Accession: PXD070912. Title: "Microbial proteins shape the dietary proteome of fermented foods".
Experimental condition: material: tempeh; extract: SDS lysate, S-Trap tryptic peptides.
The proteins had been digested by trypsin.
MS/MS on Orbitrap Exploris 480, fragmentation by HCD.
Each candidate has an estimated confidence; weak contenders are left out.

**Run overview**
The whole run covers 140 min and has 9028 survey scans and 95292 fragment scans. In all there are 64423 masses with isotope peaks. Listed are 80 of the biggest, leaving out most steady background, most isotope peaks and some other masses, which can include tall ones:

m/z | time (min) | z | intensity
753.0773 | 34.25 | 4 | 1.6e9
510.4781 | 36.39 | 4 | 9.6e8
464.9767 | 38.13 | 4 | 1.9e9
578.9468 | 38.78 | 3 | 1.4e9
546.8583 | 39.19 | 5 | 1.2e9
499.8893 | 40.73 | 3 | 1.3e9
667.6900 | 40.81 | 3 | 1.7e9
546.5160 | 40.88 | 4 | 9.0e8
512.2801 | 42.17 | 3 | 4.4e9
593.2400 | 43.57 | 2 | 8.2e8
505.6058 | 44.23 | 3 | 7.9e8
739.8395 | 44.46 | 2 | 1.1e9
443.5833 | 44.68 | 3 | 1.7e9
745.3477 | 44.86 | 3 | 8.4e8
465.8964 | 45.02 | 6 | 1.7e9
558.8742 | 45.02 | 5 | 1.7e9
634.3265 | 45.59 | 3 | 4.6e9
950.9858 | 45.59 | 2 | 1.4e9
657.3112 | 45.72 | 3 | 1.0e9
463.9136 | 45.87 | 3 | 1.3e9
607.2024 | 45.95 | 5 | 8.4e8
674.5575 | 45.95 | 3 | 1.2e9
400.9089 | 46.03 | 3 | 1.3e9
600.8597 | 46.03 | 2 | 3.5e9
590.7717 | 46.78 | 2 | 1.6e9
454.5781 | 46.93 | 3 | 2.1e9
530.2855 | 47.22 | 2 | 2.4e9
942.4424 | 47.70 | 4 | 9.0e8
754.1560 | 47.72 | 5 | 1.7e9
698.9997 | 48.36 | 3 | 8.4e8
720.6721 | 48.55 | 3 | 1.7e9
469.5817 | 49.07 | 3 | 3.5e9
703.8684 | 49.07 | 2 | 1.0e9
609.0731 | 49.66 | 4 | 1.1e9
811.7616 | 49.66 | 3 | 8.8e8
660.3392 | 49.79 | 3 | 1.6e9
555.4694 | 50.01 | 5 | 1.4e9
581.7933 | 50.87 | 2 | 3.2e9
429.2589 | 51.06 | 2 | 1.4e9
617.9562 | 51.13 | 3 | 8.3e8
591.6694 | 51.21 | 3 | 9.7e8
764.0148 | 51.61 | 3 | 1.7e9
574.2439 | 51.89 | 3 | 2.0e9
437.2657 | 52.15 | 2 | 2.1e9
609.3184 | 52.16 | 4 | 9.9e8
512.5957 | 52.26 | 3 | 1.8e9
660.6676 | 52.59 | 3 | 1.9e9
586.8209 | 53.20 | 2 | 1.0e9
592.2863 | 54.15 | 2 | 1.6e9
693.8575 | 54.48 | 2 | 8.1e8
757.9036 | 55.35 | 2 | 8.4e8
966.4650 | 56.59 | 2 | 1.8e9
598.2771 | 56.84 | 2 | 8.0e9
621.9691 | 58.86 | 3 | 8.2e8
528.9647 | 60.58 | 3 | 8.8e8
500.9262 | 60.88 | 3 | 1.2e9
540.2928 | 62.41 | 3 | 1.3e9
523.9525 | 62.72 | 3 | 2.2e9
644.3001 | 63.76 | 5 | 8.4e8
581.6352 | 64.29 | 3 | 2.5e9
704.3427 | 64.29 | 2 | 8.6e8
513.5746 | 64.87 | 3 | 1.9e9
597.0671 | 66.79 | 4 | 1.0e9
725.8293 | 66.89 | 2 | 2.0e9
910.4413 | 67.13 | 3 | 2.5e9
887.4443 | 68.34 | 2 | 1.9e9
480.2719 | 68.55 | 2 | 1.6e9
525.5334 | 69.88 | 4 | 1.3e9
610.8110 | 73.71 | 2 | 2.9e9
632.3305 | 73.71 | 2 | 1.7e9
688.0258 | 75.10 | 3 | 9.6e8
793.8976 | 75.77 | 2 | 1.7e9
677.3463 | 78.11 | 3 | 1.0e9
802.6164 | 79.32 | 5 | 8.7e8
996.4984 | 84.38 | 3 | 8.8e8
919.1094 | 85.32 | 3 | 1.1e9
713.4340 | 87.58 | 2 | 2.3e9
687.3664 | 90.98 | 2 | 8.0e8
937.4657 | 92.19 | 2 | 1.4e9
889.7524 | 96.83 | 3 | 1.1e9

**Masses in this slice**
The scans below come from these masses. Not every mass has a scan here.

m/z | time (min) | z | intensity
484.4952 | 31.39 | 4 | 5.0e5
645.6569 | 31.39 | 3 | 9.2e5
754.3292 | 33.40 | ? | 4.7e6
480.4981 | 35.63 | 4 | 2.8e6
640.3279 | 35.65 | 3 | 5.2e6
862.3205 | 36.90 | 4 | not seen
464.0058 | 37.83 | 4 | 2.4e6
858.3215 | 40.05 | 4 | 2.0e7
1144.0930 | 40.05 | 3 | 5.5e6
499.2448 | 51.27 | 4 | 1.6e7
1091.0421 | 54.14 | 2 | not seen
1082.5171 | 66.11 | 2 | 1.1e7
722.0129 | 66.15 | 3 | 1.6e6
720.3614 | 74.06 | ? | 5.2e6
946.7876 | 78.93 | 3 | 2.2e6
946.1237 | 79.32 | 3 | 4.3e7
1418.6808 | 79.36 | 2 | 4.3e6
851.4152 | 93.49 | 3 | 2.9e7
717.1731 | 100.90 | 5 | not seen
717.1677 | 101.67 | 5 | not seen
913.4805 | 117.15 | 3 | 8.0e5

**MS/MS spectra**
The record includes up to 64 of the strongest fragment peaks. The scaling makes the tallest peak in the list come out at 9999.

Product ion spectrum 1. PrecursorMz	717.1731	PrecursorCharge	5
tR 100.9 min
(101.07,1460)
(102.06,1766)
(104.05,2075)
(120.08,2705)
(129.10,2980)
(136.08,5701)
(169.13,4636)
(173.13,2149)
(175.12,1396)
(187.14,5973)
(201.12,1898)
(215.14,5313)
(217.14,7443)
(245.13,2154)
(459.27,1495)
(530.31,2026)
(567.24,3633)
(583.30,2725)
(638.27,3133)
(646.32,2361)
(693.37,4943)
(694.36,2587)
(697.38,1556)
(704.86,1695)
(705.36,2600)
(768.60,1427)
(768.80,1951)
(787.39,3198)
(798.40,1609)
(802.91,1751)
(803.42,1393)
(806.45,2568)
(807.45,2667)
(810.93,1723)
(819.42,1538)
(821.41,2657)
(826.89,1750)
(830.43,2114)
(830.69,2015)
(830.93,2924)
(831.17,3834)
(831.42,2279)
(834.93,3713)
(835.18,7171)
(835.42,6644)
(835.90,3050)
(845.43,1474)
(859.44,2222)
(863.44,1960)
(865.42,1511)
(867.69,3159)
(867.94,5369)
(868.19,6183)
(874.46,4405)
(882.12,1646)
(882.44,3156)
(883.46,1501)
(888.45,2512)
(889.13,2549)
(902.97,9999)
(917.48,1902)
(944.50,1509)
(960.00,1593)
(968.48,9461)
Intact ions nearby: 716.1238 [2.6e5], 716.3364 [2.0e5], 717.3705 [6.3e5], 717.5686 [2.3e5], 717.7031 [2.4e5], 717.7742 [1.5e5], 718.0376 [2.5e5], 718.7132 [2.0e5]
Proposed sequence: LSAEFGSLR(+0.98)KNAMFVPHYNLNANSIIYALNGR
Match confidence: 0.20
Next best: LSAEFGSLRKN(+0.98)AMFVPHYNLNANSIIYALNGR 0.15; LSAEFGSLRKNAMFVPHYN(+0.98)LNANSIIYALNGR 0.15; LSAEFGSLRKNAMFVPHYNLN(+0.98)ANSIIYALNGR 0.15
The peaks do not settle the modification site.
Fragment ions under the best match: 175.12 [y1], 459.27 [y4], 530.31 [y5], 693.37 [y6], 806.45 [y7], 831.42 [y22^3], 201.12 [b2], 821.41 [b22^3], 859.44 [b23^3], 888.45 [b24^3], 787.39 [b8-H2O], 944.50 [b9-H2O], 173.13 [a2], 102.06 [imm E], 104.05 [imm M], 120.08 [imm F], 136.08 [imm Y]

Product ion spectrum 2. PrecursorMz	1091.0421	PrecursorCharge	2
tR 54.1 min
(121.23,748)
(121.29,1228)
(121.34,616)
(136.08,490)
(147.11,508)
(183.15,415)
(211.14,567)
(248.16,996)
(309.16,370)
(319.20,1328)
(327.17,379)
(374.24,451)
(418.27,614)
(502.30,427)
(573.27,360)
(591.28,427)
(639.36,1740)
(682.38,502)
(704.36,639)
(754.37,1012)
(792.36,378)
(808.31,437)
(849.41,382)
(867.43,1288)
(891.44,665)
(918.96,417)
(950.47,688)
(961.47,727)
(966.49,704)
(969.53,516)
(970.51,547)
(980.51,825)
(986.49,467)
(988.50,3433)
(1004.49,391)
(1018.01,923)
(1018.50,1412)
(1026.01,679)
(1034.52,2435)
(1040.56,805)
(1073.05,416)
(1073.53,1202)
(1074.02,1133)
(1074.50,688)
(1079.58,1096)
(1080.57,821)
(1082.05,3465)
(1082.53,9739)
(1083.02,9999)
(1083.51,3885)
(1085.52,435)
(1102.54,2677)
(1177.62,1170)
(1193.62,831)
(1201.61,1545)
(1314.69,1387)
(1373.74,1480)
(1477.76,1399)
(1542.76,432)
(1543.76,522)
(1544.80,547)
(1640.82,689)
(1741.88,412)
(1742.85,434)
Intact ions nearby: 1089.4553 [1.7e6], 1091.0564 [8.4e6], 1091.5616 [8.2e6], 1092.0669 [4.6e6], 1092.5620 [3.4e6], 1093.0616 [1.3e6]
Proposed sequence: QTDEYGNPVHATSVTYVATK
Match confidence: 0.90
Next best: -
Fragment ions: 147.11 [y1], 248.16 [y2], 319.20 [y3], 418.27 [y4], 682.38 [y6], 969.53 [y9], 1040.56 [y10], 1177.62 [y11], 1373.74 [y13], 1544.80 [y15], 918.96 [y17^2], 808.31 [b7], 136.08 [imm Y]
Apparently also in the isolation window: IPAGTTYYLVNPHDHQNLK, 2+, precursor 1091.06. Ions: 211.14 [b2], 374.24 [y3], 502.30 [y4], 639.36 [y5], 704.36 [b7], 867.43 [b8], 891.44 [y7], 980.51 [b9], 988.50 [y8], 1079.58 [b10], 1102.54 [y9], 1193.62 [b11], 1201.61 [y10], 1314.69 [y11], 1477.76 [y12], 1542.76 [b14], 1640.82 [y13]

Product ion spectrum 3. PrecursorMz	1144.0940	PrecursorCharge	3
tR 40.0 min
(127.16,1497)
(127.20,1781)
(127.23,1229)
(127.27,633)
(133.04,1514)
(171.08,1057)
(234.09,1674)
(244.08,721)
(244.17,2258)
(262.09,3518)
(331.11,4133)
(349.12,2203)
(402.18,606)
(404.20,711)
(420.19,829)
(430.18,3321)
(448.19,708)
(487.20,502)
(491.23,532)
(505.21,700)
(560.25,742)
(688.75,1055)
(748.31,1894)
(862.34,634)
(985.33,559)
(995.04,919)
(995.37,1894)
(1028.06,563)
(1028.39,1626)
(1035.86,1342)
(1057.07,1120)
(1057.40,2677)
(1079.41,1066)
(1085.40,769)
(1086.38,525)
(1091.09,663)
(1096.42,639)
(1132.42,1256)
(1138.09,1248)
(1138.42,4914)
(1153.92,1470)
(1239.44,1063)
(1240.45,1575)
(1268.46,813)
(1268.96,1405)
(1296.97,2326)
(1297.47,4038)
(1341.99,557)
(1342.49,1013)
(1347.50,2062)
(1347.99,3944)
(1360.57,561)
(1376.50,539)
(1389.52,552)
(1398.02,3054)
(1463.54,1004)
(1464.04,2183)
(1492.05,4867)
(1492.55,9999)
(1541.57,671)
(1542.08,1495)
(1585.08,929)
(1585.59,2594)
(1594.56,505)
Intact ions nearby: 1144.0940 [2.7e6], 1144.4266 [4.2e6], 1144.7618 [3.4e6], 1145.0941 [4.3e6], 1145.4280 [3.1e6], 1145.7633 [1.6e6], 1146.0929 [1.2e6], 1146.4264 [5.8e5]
Proposed sequence: C(+57.02)TSVGMTTGGGN(+0.98)HVTC(+57.02)SC(+57.02)GEHC(+57.02)GC(+57.02)NPC(+57.02)SC(+57.02)PK
Match confidence: 0.95
Next best: -
Fragment ions: 244.17 [y2], 404.20 [y3], 491.23 [y4], 748.31 [y6], 862.34 [y7], 1079.41 [y9], 1239.44 [y10], 1376.50 [y11], 688.75 [y11^2], 985.33 [y16^2], 1035.86 [y17^2], 1085.40 [y18^2], 1153.92 [y19^2], 1268.46 [y22^2], 1296.97 [y23^2], 1347.50 [y24^2], 1398.02 [y25^2], 1463.54 [y26^2], 1492.05 [y27^2], 1541.57 [y28^2], 1028.06 [y28^3], 1585.08 [y29^2], 1057.07 [y29^3], 262.09 [b2], 349.12 [b3], 448.19 [b4], 505.21 [b5], 1360.57 [b14], 1096.42 [b21^2], 1341.99 [b25^2], 1389.52 [y25-NH3^2], 244.08 [b2-H2O], 331.11 [b3-H2O], 430.18 [b4-H2O], 487.20 [b5-H2O], 133.04 [a1], 234.09 [a2], 420.19 [a4], 1138.09 [precursor-H2O^3], 1138.42 [precursor-NH3^3], 1028.39 [y28^3 13C], 1057.40 [y29^3 13C], 1240.45 [y10 13C], 1268.96 [y22^2 13C], 1297.47 [y23^2 13C], 1342.49 [b25^2 13C], 1347.99 [y24^2 13C], 1464.04 [y26^2 13C], 1492.55 [y27^2 13C], 1542.08 [y28^2 13C], 1585.59 [y29^2 13C]

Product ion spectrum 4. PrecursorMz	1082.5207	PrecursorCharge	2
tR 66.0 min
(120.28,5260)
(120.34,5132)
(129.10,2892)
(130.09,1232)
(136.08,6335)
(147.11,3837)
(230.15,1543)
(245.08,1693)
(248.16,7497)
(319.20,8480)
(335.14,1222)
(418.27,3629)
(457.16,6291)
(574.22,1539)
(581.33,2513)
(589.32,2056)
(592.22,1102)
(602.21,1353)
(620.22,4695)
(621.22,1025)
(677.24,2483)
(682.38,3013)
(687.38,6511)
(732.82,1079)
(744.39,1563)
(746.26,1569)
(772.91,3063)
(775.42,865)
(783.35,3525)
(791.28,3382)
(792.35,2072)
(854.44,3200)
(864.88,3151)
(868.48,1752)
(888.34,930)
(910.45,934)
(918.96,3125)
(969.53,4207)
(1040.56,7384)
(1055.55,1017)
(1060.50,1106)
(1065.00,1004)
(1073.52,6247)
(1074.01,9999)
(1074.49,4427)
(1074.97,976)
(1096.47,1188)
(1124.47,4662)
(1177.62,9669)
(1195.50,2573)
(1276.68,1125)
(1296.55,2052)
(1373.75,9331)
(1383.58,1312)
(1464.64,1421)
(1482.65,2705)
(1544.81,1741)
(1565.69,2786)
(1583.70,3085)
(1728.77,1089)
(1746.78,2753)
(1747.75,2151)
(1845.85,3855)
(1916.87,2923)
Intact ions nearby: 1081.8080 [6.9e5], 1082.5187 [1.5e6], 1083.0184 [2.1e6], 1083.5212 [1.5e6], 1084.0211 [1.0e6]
Against scan 2, this peptide measures about 17.04 Da lighter. Recurring here: scan 2's y4, y6, y9, y10, y11, y13, y15 and y17^2. Shifted by that mass: scan 2's b7 to 791.28.
Proposed sequence: (-17.03)-QTDEYGNPVHATSVTYVATK
Match confidence: 0.99
Next best: -
Fragment ions: 147.11 [y1], 248.16 [y2], 319.20 [y3], 418.27 [y4], 581.33 [y5], 682.38 [y6], 868.48 [y8], 969.53 [y9], 1040.56 [y10], 1177.62 [y11], 589.32 [y11^2], 1276.68 [y12], 1373.75 [y13], 687.38 [y13^2], 744.39 [y14^2], 1544.81 [y15], 772.91 [y15^2], 854.44 [y16^2], 918.96 [y17^2], 457.16 [b4], 620.22 [b5], 677.24 [b6], 791.28 [b7], 888.34 [b8], 1124.47 [b10], 1195.50 [b11], 1296.55 [b12], 1383.58 [b13], 1482.65 [b14], 1583.70 [b15], 792.35 [b15^2], 1845.85 [b17], 1916.87 [b18], 129.10 [y1-H2O], 130.09 [y1-NH3], 230.15 [y2-H2O], 910.45 [y17-NH3^2], 602.21 [b5-H2O], 1464.64 [b14-H2O], 732.82 [b14-H2O^2], 1565.69 [b15-H2O], 783.35 [b15-H2O^2], 864.88 [b16-H2O^2], 592.22 [a5], 1096.47 [a10], 1074.01 [precursor-NH3^2], 245.08 [internal DE], 335.14 [internal YGN], 136.08 [imm Y]

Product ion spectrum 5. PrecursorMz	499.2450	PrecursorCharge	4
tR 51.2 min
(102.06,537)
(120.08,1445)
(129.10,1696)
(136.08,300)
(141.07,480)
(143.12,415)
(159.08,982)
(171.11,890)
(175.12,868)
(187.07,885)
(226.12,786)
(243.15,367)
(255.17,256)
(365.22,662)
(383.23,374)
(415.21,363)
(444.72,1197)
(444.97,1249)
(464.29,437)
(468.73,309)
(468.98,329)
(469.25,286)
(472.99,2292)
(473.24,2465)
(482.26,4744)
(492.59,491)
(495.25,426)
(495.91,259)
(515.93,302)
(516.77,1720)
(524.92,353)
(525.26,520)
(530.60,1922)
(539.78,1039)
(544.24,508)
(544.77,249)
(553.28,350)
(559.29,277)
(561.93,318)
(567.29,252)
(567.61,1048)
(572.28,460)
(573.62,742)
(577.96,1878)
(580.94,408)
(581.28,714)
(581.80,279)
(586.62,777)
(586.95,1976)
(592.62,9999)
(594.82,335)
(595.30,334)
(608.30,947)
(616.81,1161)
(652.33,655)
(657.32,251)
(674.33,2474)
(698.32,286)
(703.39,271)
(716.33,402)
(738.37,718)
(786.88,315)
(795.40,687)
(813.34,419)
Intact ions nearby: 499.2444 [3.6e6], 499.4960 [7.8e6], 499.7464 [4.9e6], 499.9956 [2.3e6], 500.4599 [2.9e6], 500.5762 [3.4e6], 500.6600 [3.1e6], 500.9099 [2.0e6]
Proposed sequence: no confident match

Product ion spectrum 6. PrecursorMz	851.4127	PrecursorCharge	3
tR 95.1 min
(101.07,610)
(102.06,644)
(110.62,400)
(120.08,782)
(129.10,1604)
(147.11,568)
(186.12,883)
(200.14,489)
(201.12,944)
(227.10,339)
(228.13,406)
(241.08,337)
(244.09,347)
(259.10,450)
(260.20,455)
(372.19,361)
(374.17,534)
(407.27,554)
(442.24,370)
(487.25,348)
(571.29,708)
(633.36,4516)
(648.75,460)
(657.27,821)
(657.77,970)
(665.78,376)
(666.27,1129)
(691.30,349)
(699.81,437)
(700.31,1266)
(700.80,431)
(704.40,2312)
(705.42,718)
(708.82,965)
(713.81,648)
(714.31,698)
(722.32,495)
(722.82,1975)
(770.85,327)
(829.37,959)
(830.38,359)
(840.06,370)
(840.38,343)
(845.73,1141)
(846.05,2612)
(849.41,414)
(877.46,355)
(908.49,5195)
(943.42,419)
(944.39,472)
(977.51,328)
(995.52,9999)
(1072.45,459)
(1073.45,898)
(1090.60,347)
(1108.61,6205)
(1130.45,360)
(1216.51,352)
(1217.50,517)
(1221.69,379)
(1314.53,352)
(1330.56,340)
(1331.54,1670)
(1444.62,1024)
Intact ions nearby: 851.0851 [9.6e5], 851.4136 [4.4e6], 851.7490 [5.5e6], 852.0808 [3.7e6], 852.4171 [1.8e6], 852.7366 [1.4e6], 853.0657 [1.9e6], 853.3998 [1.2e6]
Proposed sequence: unassigned

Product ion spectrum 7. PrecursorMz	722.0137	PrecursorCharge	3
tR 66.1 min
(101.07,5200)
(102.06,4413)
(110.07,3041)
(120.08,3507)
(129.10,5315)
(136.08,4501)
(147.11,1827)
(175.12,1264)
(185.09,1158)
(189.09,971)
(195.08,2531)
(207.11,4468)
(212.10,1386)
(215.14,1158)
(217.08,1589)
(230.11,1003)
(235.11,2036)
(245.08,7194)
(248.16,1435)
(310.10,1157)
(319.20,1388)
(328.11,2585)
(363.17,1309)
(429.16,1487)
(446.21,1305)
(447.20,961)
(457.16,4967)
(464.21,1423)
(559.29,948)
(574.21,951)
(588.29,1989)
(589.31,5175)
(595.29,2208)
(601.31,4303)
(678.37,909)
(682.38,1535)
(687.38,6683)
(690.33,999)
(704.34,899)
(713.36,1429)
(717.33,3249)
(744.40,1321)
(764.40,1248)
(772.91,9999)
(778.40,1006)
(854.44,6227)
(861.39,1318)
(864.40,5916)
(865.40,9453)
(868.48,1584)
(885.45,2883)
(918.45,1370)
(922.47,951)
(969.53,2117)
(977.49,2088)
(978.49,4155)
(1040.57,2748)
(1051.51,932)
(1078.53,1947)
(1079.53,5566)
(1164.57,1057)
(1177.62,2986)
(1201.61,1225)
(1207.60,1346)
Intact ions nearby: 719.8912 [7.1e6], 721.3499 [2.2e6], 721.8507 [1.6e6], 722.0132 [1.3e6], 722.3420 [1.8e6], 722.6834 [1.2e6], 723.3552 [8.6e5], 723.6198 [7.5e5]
Same neutral mass as scan 4, at another charge and at about the same time. The peaks in common include that scan's y9, y10, y11, y11^2, y13^2, y14^2, y15^2 and y16^2.
Proposed sequence: (-17.03)-QTDEYGNPVHATSVTYVATK
Match confidence: 0.99
Next best: -
Fragment ions: 147.11 [y1], 248.16 [y2], 319.20 [y3], 682.38 [y6], 868.48 [y8], 969.53 [y9], 1040.57 [y10], 1177.62 [y11], 589.31 [y11^2], 687.38 [y13^2], 744.40 [y14^2], 772.91 [y15^2], 854.44 [y16^2], 328.11 [b3], 457.16 [b4], 129.10 [y1-H2O], 678.37 [y13-H2O^2], 764.40 [y15-NH3^2], 195.08 [b2-H2O], 310.10 [b3-H2O], 185.09 [a2], 429.16 [a4], 101.07 [imm Q], 102.06 [imm E], 110.07 [imm H], 136.08 [imm Y]

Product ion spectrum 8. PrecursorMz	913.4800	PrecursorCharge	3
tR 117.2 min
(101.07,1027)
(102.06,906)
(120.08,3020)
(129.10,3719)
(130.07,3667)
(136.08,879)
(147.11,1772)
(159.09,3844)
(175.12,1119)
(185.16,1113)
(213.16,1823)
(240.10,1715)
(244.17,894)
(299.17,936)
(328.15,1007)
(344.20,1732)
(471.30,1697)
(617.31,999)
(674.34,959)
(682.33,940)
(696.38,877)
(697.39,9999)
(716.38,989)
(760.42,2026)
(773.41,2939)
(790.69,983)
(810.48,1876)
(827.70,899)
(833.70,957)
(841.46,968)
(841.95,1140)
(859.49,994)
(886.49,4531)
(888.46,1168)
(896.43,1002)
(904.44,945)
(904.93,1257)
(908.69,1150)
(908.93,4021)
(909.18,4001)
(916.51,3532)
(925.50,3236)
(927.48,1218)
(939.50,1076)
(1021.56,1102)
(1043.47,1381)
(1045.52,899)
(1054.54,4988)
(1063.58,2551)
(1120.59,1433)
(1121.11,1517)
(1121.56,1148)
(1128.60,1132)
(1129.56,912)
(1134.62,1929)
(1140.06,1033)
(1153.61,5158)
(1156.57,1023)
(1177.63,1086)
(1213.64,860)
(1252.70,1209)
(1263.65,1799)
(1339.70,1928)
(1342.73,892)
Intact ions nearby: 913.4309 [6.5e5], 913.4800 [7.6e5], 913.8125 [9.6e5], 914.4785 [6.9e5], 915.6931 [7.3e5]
Proposed sequence: VIMLC(+57.02)VGIPTEWSVVEDLPEGPAVK
Match confidence: 0.99
Next best: -
Fragment ions: 147.11 [y1], 471.30 [y5], 697.39 [y7], 810.48 [y8], 925.50 [y9], 1054.54 [y10], 1153.61 [y11], 1252.70 [y12], 1339.70 [y13], 1263.65 [y23^2], 213.16 [b2], 344.20 [b3], 617.31 [b5], 716.38 [b6], 773.41 [b7], 886.49 [b8], 1213.64 [b11], 129.10 [y1-H2O], 185.16 [a2], 328.15 [internal PTE], 102.06 [imm E], 159.09 [imm W]

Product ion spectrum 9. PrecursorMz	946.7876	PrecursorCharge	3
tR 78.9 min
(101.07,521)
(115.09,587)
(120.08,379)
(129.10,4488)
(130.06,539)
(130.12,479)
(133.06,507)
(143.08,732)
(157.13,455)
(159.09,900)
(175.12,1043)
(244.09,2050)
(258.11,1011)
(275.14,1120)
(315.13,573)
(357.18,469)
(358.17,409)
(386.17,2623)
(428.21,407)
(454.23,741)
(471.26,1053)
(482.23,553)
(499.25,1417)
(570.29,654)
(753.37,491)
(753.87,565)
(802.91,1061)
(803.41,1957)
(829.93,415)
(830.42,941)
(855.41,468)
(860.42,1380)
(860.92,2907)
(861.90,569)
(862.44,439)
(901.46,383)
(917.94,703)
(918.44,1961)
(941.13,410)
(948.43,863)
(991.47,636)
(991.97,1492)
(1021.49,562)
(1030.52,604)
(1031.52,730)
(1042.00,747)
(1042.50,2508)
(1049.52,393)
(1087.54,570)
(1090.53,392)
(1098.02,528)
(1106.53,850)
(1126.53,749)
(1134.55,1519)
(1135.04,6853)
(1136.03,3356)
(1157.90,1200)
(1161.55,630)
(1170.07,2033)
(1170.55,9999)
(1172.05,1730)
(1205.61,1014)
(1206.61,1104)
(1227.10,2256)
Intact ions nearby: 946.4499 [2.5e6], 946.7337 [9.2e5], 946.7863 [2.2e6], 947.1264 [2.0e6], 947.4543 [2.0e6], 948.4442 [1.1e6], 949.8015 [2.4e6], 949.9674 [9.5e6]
Proposed sequence: AADQIAGQ(+0.98)TFN(+0.98)DVGRFDEEGVVNVER
Match confidence: 0.70
Next best: AADQIAGQTFN(+0.98)DVGRFDEEGVVNVER selected as M+1 0.05
Either deamidation, or the instrument picked a heavier isotope.
Fragment ions under the best match: 175.12 [y1], 901.46 [y8], 1030.52 [y9], 753.37 [y13^2], 802.91 [y14^2], 860.42 [y15^2], 917.94 [y16^2], 991.47 [y17^2], 1042.00 [y18^2], 1106.53 [y19^2], 1135.04 [y20^2], 1170.55 [y21^2], 1227.10 [y22^2], 143.08 [b2], 258.11 [b3], 386.17 [b4], 499.25 [b5], 570.29 [b6], 1161.55 [b22^2], 482.23 [b5-NH3], 115.09 [a2], 358.17 [a4], 471.26 [a5], 244.09 [internal DQ], 315.13 [internal ADQ], 357.18 [internal DQI], 428.21 [internal ADQI], 101.07 [imm Q], 120.08 [imm F], 753.87 [y13^2 13C], 803.41 [y14^2 13C], 991.97 [y17^2 13C], 1031.52 [y9 13C]

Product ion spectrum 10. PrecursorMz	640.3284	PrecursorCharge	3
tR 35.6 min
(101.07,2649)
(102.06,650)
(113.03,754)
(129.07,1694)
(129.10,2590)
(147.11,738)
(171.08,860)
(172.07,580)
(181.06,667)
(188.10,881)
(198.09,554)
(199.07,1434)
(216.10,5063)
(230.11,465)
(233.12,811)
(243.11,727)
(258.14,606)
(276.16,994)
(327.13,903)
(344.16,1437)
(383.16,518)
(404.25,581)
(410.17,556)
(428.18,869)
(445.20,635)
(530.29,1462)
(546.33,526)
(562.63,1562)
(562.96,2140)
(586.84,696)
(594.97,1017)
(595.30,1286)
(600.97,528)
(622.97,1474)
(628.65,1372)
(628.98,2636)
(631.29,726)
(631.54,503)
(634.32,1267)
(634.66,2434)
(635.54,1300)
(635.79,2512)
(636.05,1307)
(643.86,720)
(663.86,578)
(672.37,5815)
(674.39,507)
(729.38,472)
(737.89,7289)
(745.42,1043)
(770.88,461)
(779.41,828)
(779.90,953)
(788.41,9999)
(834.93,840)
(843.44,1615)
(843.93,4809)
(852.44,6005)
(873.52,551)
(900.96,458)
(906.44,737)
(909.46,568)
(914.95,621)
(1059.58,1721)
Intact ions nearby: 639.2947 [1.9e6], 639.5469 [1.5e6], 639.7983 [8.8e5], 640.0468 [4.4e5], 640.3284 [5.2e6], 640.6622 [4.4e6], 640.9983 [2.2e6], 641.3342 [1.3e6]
Proposed sequence: TNQTMGNIGEKAQAAKEK
Match confidence: 0.99
Next best: -
Fragment ions: 147.11 [y1], 276.16 [y2], 404.25 [y3], 546.33 [y5], 674.39 [y6], 745.42 [y7], 873.52 [y8], 1059.58 [y10], 530.29 [y10^2], 586.84 [y11^2], 643.86 [y12^2], 672.37 [y13^2], 737.89 [y14^2], 788.41 [y15^2], 852.44 [y16^2], 909.46 [y17^2], 216.10 [b2], 344.16 [b3], 445.20 [b4], 129.10 [y1-H2O], 258.14 [y2-H2O], 663.86 [y13-NH3^2], 729.38 [y14-NH3^2], 779.41 [y15-H2O^2], 779.90 [y15-NH3^2], 843.44 [y16-H2O^2], 843.93 [y16-NH3^2], 900.96 [y17-NH3^2], 198.09 [b2-H2O], 199.07 [b2-NH3], 327.13 [b3-NH3], 428.18 [b4-NH3], 188.10 [a2], 634.32 [precursor-H2O^3], 634.66 [precursor-NH3^3], 172.07 [internal GN], 230.11 [internal QT], 243.11 [internal NQ], 101.07 [imm Q], 102.06 [imm E]

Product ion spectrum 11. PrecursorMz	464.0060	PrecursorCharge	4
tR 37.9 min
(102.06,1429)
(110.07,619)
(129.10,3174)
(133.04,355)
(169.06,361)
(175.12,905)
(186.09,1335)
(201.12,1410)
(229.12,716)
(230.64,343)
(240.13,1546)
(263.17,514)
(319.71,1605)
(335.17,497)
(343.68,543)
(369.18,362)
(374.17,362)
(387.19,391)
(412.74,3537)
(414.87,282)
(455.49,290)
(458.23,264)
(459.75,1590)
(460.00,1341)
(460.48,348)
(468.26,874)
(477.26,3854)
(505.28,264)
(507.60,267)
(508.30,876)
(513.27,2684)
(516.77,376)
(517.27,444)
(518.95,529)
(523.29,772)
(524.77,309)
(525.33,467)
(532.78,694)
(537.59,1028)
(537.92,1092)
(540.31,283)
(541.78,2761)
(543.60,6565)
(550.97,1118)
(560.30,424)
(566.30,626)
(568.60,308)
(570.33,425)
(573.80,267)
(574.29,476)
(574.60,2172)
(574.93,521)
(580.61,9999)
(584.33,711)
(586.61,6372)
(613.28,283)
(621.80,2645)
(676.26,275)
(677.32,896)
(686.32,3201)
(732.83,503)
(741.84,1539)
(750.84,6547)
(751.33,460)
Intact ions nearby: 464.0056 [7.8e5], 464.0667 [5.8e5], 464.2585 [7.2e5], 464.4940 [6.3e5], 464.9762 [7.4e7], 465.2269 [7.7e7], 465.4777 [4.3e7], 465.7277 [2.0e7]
Proposed sequence: GQIPRPRPQHPERER
Match confidence: 0.60
Next best: -
Fragment ions: 175.12 [y1], 230.64 [y3^2], 343.68 [y5^2], 524.77 [y8^2], 518.95 [y12^3], 186.09 [b2], 584.33 [b10^2], 560.30 [b14^3], 335.17 [y5-NH3^2], 169.06 [b2-NH3], 459.75 [precursor-NH3^4], 102.06 [imm E], 110.07 [imm H], 460.00 [precursor-NH3^4 13C]

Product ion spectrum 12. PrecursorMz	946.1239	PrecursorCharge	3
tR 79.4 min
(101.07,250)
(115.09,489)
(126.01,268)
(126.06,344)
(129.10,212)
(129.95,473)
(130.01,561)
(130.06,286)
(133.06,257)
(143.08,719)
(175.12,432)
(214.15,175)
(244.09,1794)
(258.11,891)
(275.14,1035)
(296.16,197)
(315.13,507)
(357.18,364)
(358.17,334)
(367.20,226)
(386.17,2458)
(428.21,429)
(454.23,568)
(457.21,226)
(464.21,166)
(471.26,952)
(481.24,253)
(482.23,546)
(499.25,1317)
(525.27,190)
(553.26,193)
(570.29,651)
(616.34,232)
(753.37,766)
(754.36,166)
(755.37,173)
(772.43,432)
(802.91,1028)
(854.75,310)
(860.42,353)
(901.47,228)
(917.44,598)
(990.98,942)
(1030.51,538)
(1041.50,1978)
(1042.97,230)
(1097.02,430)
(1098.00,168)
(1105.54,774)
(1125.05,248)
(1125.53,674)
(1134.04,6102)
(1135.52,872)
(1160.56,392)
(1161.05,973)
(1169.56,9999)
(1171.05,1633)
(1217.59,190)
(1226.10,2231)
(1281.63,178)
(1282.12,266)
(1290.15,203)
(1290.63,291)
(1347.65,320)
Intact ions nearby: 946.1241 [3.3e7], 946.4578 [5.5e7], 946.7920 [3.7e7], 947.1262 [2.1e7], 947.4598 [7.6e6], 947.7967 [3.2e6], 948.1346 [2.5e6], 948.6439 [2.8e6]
Proposed sequence: AADQIAGQTFNDVGRFDEEGVVNVER
Match confidence: 0.99
Next best: -
Fragment ions: 175.12 [y1], 616.34 [y5], 772.43 [y7], 901.47 [y8], 1030.51 [y9], 753.37 [y13^2], 802.91 [y14^2], 860.42 [y15^2], 917.44 [y16^2], 990.98 [y17^2], 1041.50 [y18^2], 1105.54 [y19^2], 1134.04 [y20^2], 1169.56 [y21^2], 1226.10 [y22^2], 1347.65 [y24^2], 143.08 [b2], 258.11 [b3], 386.17 [b4], 499.25 [b5], 570.29 [b6], 755.37 [b8], 1097.02 [y19-NH3^2], 1125.53 [y20-NH3^2], 1161.05 [y21-NH3^2], 1217.59 [y22-NH3^2], 481.24 [b5-H2O], 482.23 [b5-NH3], 553.26 [b6-NH3], 115.09 [a2], 358.17 [a4], 471.26 [a5], 244.09 [internal DQ], 315.13 [internal ADQ], 357.18 [internal DQI], 428.21 [internal ADQI], 101.07 [imm Q]

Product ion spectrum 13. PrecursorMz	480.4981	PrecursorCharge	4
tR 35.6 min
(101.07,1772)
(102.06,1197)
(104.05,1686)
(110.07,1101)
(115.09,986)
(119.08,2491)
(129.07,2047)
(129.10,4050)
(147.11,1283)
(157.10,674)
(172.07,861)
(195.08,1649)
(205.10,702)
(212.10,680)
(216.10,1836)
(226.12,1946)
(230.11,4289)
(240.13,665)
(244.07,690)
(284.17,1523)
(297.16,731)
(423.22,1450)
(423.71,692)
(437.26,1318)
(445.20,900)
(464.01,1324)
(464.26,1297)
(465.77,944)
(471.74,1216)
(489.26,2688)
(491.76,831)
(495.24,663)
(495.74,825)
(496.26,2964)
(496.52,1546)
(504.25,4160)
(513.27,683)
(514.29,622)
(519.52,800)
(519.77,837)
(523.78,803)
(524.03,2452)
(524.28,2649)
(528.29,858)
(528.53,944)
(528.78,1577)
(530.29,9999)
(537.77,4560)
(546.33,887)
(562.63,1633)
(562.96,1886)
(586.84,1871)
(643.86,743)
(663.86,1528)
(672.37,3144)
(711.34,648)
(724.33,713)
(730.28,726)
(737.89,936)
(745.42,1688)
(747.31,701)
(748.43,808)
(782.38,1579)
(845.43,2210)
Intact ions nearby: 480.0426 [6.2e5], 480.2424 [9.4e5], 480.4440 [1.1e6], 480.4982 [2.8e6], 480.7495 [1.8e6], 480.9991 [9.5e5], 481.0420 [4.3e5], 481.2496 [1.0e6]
Same neutral mass as scan 10, at another charge and at about the same time. The peaks in common include that scan's y1, y5, y7, y10^2, y11^2, y12^2, y13^2 and y14^2.
Proposed sequence: TNQTMGNIGEKAQAAKEK
Match confidence: 0.99
Next best: -
Fragment ions: 147.11 [y1], 546.33 [y5], 745.42 [y7], 437.26 [y8^2], 530.29 [y10^2], 586.84 [y11^2], 643.86 [y12^2], 672.37 [y13^2], 737.89 [y14^2], 216.10 [b2], 445.20 [b4], 747.31 [b7], 129.10 [y1-H2O], 663.86 [y13-NH3^2], 730.28 [b7-NH3], 101.07 [imm Q], 102.06 [imm E], 104.05 [imm M]

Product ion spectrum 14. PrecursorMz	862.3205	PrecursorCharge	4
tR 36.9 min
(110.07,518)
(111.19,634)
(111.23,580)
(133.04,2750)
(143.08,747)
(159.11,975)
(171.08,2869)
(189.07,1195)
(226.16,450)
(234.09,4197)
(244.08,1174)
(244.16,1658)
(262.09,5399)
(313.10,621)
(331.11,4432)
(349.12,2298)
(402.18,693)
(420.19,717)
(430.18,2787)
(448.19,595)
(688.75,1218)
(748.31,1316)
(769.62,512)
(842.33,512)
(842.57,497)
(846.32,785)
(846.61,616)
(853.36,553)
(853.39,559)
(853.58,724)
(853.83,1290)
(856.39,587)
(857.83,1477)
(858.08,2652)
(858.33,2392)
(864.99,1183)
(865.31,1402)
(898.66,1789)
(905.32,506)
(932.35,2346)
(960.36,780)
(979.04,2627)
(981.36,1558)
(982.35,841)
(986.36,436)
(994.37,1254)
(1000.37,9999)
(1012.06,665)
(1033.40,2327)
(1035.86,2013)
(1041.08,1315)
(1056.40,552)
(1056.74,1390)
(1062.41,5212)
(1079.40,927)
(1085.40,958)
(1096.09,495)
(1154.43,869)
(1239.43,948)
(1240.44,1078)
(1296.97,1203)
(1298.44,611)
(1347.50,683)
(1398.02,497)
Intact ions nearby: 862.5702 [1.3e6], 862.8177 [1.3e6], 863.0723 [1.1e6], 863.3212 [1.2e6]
Against scan 3, this peptide measures about 15.99 Da heavier. The peaks in common include scan 3's y9, y10, y11^2, y17^2, y18^2, y23^2, y24^2 and y25^2. Shifted by that mass, divided by the ion's charge: scan 3's y28^3 to 1033.40, y29^3 to 1062.41.
Proposed sequence: C(+57.02)TSVGM(+15.99)TTGGGN(+0.98)HVTC(+57.02)SC(+57.02)GEHC(+57.02)GC(+57.02)NPC(+57.02)SC(+57.02)PK
Match confidence: 0.90
Next best: -
Fragment ions: 244.16 [y2], 748.31 [y6], 1079.40 [y9], 1239.43 [y10], 688.75 [y11^2], 905.32 [y15^2], 1035.86 [y17^2], 1085.40 [y18^2], 769.62 [y19^3], 1296.97 [y23^2], 864.99 [y23^3], 1347.50 [y24^2], 898.66 [y24^3], 1398.02 [y25^2], 932.35 [y25^3], 981.36 [y26^3], 1000.37 [y27^3], 1033.40 [y28^3], 1062.41 [y29^3], 1096.09 [y30^3], 262.09 [b2], 349.12 [b3], 448.19 [b4], 226.16 [y2-H2O], 244.08 [b2-H2O], 331.11 [b3-H2O], 430.18 [b4-H2O], 853.83 [b17-H2O^2], 133.04 [a1], 234.09 [a2], 420.19 [a4], 846.32 [precursor-CH4SO^4], 857.83 [precursor-H2O^4], 858.08 [precursor-NH3^4], 110.07 [imm H], 858.33 [precursor-NH3^4 13C], 1240.44 [y10 13C]

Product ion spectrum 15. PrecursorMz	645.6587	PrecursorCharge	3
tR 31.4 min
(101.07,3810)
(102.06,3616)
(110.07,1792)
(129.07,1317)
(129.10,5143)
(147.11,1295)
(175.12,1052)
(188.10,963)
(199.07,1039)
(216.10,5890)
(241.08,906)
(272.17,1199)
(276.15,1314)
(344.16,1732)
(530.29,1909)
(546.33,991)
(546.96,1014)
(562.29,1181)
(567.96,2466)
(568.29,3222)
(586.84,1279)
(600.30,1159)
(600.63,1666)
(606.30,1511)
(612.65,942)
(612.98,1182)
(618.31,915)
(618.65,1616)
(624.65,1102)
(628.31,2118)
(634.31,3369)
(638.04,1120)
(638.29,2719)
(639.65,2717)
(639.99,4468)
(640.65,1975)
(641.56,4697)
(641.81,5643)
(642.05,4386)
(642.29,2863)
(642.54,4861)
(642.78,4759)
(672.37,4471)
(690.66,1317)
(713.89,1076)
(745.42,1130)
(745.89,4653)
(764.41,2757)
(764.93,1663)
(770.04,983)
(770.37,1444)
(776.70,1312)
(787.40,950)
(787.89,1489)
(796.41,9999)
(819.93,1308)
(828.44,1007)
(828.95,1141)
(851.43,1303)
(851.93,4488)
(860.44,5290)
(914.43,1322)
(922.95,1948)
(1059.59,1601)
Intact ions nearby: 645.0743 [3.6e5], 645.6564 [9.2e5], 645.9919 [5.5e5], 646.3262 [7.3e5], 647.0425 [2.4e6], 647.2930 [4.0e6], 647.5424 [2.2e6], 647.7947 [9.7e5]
Compared with scan 10, this peptide measures about 15.99 Da heavier. Recurring here: scan 10's y1, y2, y5, y7, y10, y10^2, y11^2 and y13^2. Moved by the same mass, divided by the ion's charge: that scan's y14^2 to 745.89, y15^2 to 796.41, y16^2 to 860.44.
Proposed sequence: TNQTM(+15.99)GNIGEKAQAAKEK
Match confidence: 0.99
Next best: -
Fragment ions: 147.11 [y1], 276.15 [y2], 546.33 [y5], 745.42 [y7], 1059.59 [y10], 530.29 [y10^2], 586.84 [y11^2], 672.37 [y13^2], 745.89 [y14^2], 796.41 [y15^2], 860.44 [y16^2], 216.10 [b2], 344.16 [b3], 129.10 [y1-H2O], 713.89 [y14-CH4SO^2], 764.41 [y15-CH4SO^2], 787.40 [y15-H2O^2], 787.89 [y15-NH3^2], 828.44 [y16-CH4SO^2], 851.43 [y16-H2O^2], 851.93 [y16-NH3^2], 199.07 [b2-NH3], 188.10 [a2], 639.65 [precursor-H2O^3], 639.99 [precursor-NH3^3], 101.07 [imm Q], 102.06 [imm E]

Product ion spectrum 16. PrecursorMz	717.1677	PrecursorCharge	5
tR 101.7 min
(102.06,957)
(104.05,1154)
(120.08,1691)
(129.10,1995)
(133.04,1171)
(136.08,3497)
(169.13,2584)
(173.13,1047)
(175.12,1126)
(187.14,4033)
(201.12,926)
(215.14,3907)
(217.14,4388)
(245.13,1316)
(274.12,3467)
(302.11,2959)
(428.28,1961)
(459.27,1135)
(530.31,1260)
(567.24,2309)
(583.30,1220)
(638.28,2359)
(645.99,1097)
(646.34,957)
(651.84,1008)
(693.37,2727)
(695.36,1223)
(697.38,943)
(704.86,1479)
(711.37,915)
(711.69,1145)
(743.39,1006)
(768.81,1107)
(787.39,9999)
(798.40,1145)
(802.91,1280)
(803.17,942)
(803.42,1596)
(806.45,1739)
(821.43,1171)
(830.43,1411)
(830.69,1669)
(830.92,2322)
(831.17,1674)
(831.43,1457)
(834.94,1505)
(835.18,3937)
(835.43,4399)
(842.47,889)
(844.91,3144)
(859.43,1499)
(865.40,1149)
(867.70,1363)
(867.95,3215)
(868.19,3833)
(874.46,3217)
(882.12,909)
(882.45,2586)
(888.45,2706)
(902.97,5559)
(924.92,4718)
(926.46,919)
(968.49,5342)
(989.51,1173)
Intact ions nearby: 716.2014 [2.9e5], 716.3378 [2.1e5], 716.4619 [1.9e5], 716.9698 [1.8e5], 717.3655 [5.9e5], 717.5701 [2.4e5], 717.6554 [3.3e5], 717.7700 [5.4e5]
Proposed sequence: LSAEFGSLR(+0.98)KNAMFVPHYNLNANSIIYALNGR
Match confidence: 0.10
Next best: LSAEFGSLRKN(+0.98)AMFVPHYNLNANSIIYALNGR 0.10; LSAEFGSLRKNAMFVPHYN(+0.98)LNANSIIYALNGR 0.05; LSAEFGSLRKNAMFVPHYNLN(+0.98)ANSIIYALNGR 0.05
The peaks do not settle the modification site.
Fragment ions under the best match: 175.12 [y1], 459.27 [y4], 530.31 [y5], 693.37 [y6], 806.45 [y7], 831.43 [y22^3], 201.12 [b2], 821.43 [b22^3], 859.43 [b23^3], 888.45 [b24^3], 787.39 [b8-H2O], 695.36 [b13-NH3^2], 173.13 [a2], 102.06 [imm E], 104.05 [imm M], 120.08 [imm F], 136.08 [imm Y]

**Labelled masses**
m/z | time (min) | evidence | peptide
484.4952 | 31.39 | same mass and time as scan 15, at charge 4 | TNQTM(+15.99)GNIGEKAQAAKEK
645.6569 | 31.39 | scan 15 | TNQTM(+15.99)GNIGEKAQAAKEK
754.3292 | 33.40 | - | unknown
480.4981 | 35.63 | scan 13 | TNQTMGNIGEKAQAAKEK
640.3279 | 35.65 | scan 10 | TNQTMGNIGEKAQAAKEK
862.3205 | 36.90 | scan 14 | C(+57.02)TSVGM(+15.99)TTGGGN(+0.98)HVTC(+57.02)SC(+57.02)GEHC(+57.02)GC(+57.02)NPC(+57.02)SC(+57.02)PK
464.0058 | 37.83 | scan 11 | GQIPRPRPQHPERER (uncertain)
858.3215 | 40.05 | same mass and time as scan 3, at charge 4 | C(+57.02)TSVGMTTGGGN(+0.98)HVTC(+57.02)SC(+57.02)GEHC(+57.02)GC(+57.02)NPC(+57.02)SC(+57.02)PK
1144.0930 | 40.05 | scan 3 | C(+57.02)TSVGMTTGGGN(+0.98)HVTC(+57.02)SC(+57.02)GEHC(+57.02)GC(+57.02)NPC(+57.02)SC(+57.02)PK
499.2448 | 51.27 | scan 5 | unknown
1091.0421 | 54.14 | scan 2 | QTDEYGNPVHATSVTYVATK
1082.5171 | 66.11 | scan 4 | (-17.03)-QTDEYGNPVHATSVTYVATK
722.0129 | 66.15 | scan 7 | (-17.03)-QTDEYGNPVHATSVTYVATK
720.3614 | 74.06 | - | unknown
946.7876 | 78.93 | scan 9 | AADQIAGQ(+0.98)TFN(+0.98)DVGRFDEEGVVNVER (uncertain)
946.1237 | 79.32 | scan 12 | AADQIAGQTFNDVGRFDEEGVVNVER
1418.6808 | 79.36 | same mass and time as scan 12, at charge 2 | AADQIAGQTFNDVGRFDEEGVVNVER
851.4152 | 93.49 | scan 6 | unknown
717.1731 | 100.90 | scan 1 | LSAEFGSLR(+0.98)KNAMFVPHYNLNANSIIYALNGR (only a guess)
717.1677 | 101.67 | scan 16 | LSAEFGSLR(+0.98)KNAMFVPHYNLNANSIIYALNGR (only a guess)
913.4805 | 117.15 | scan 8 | VIMLC(+57.02)VGIPTEWSVVEDLPEGPAVK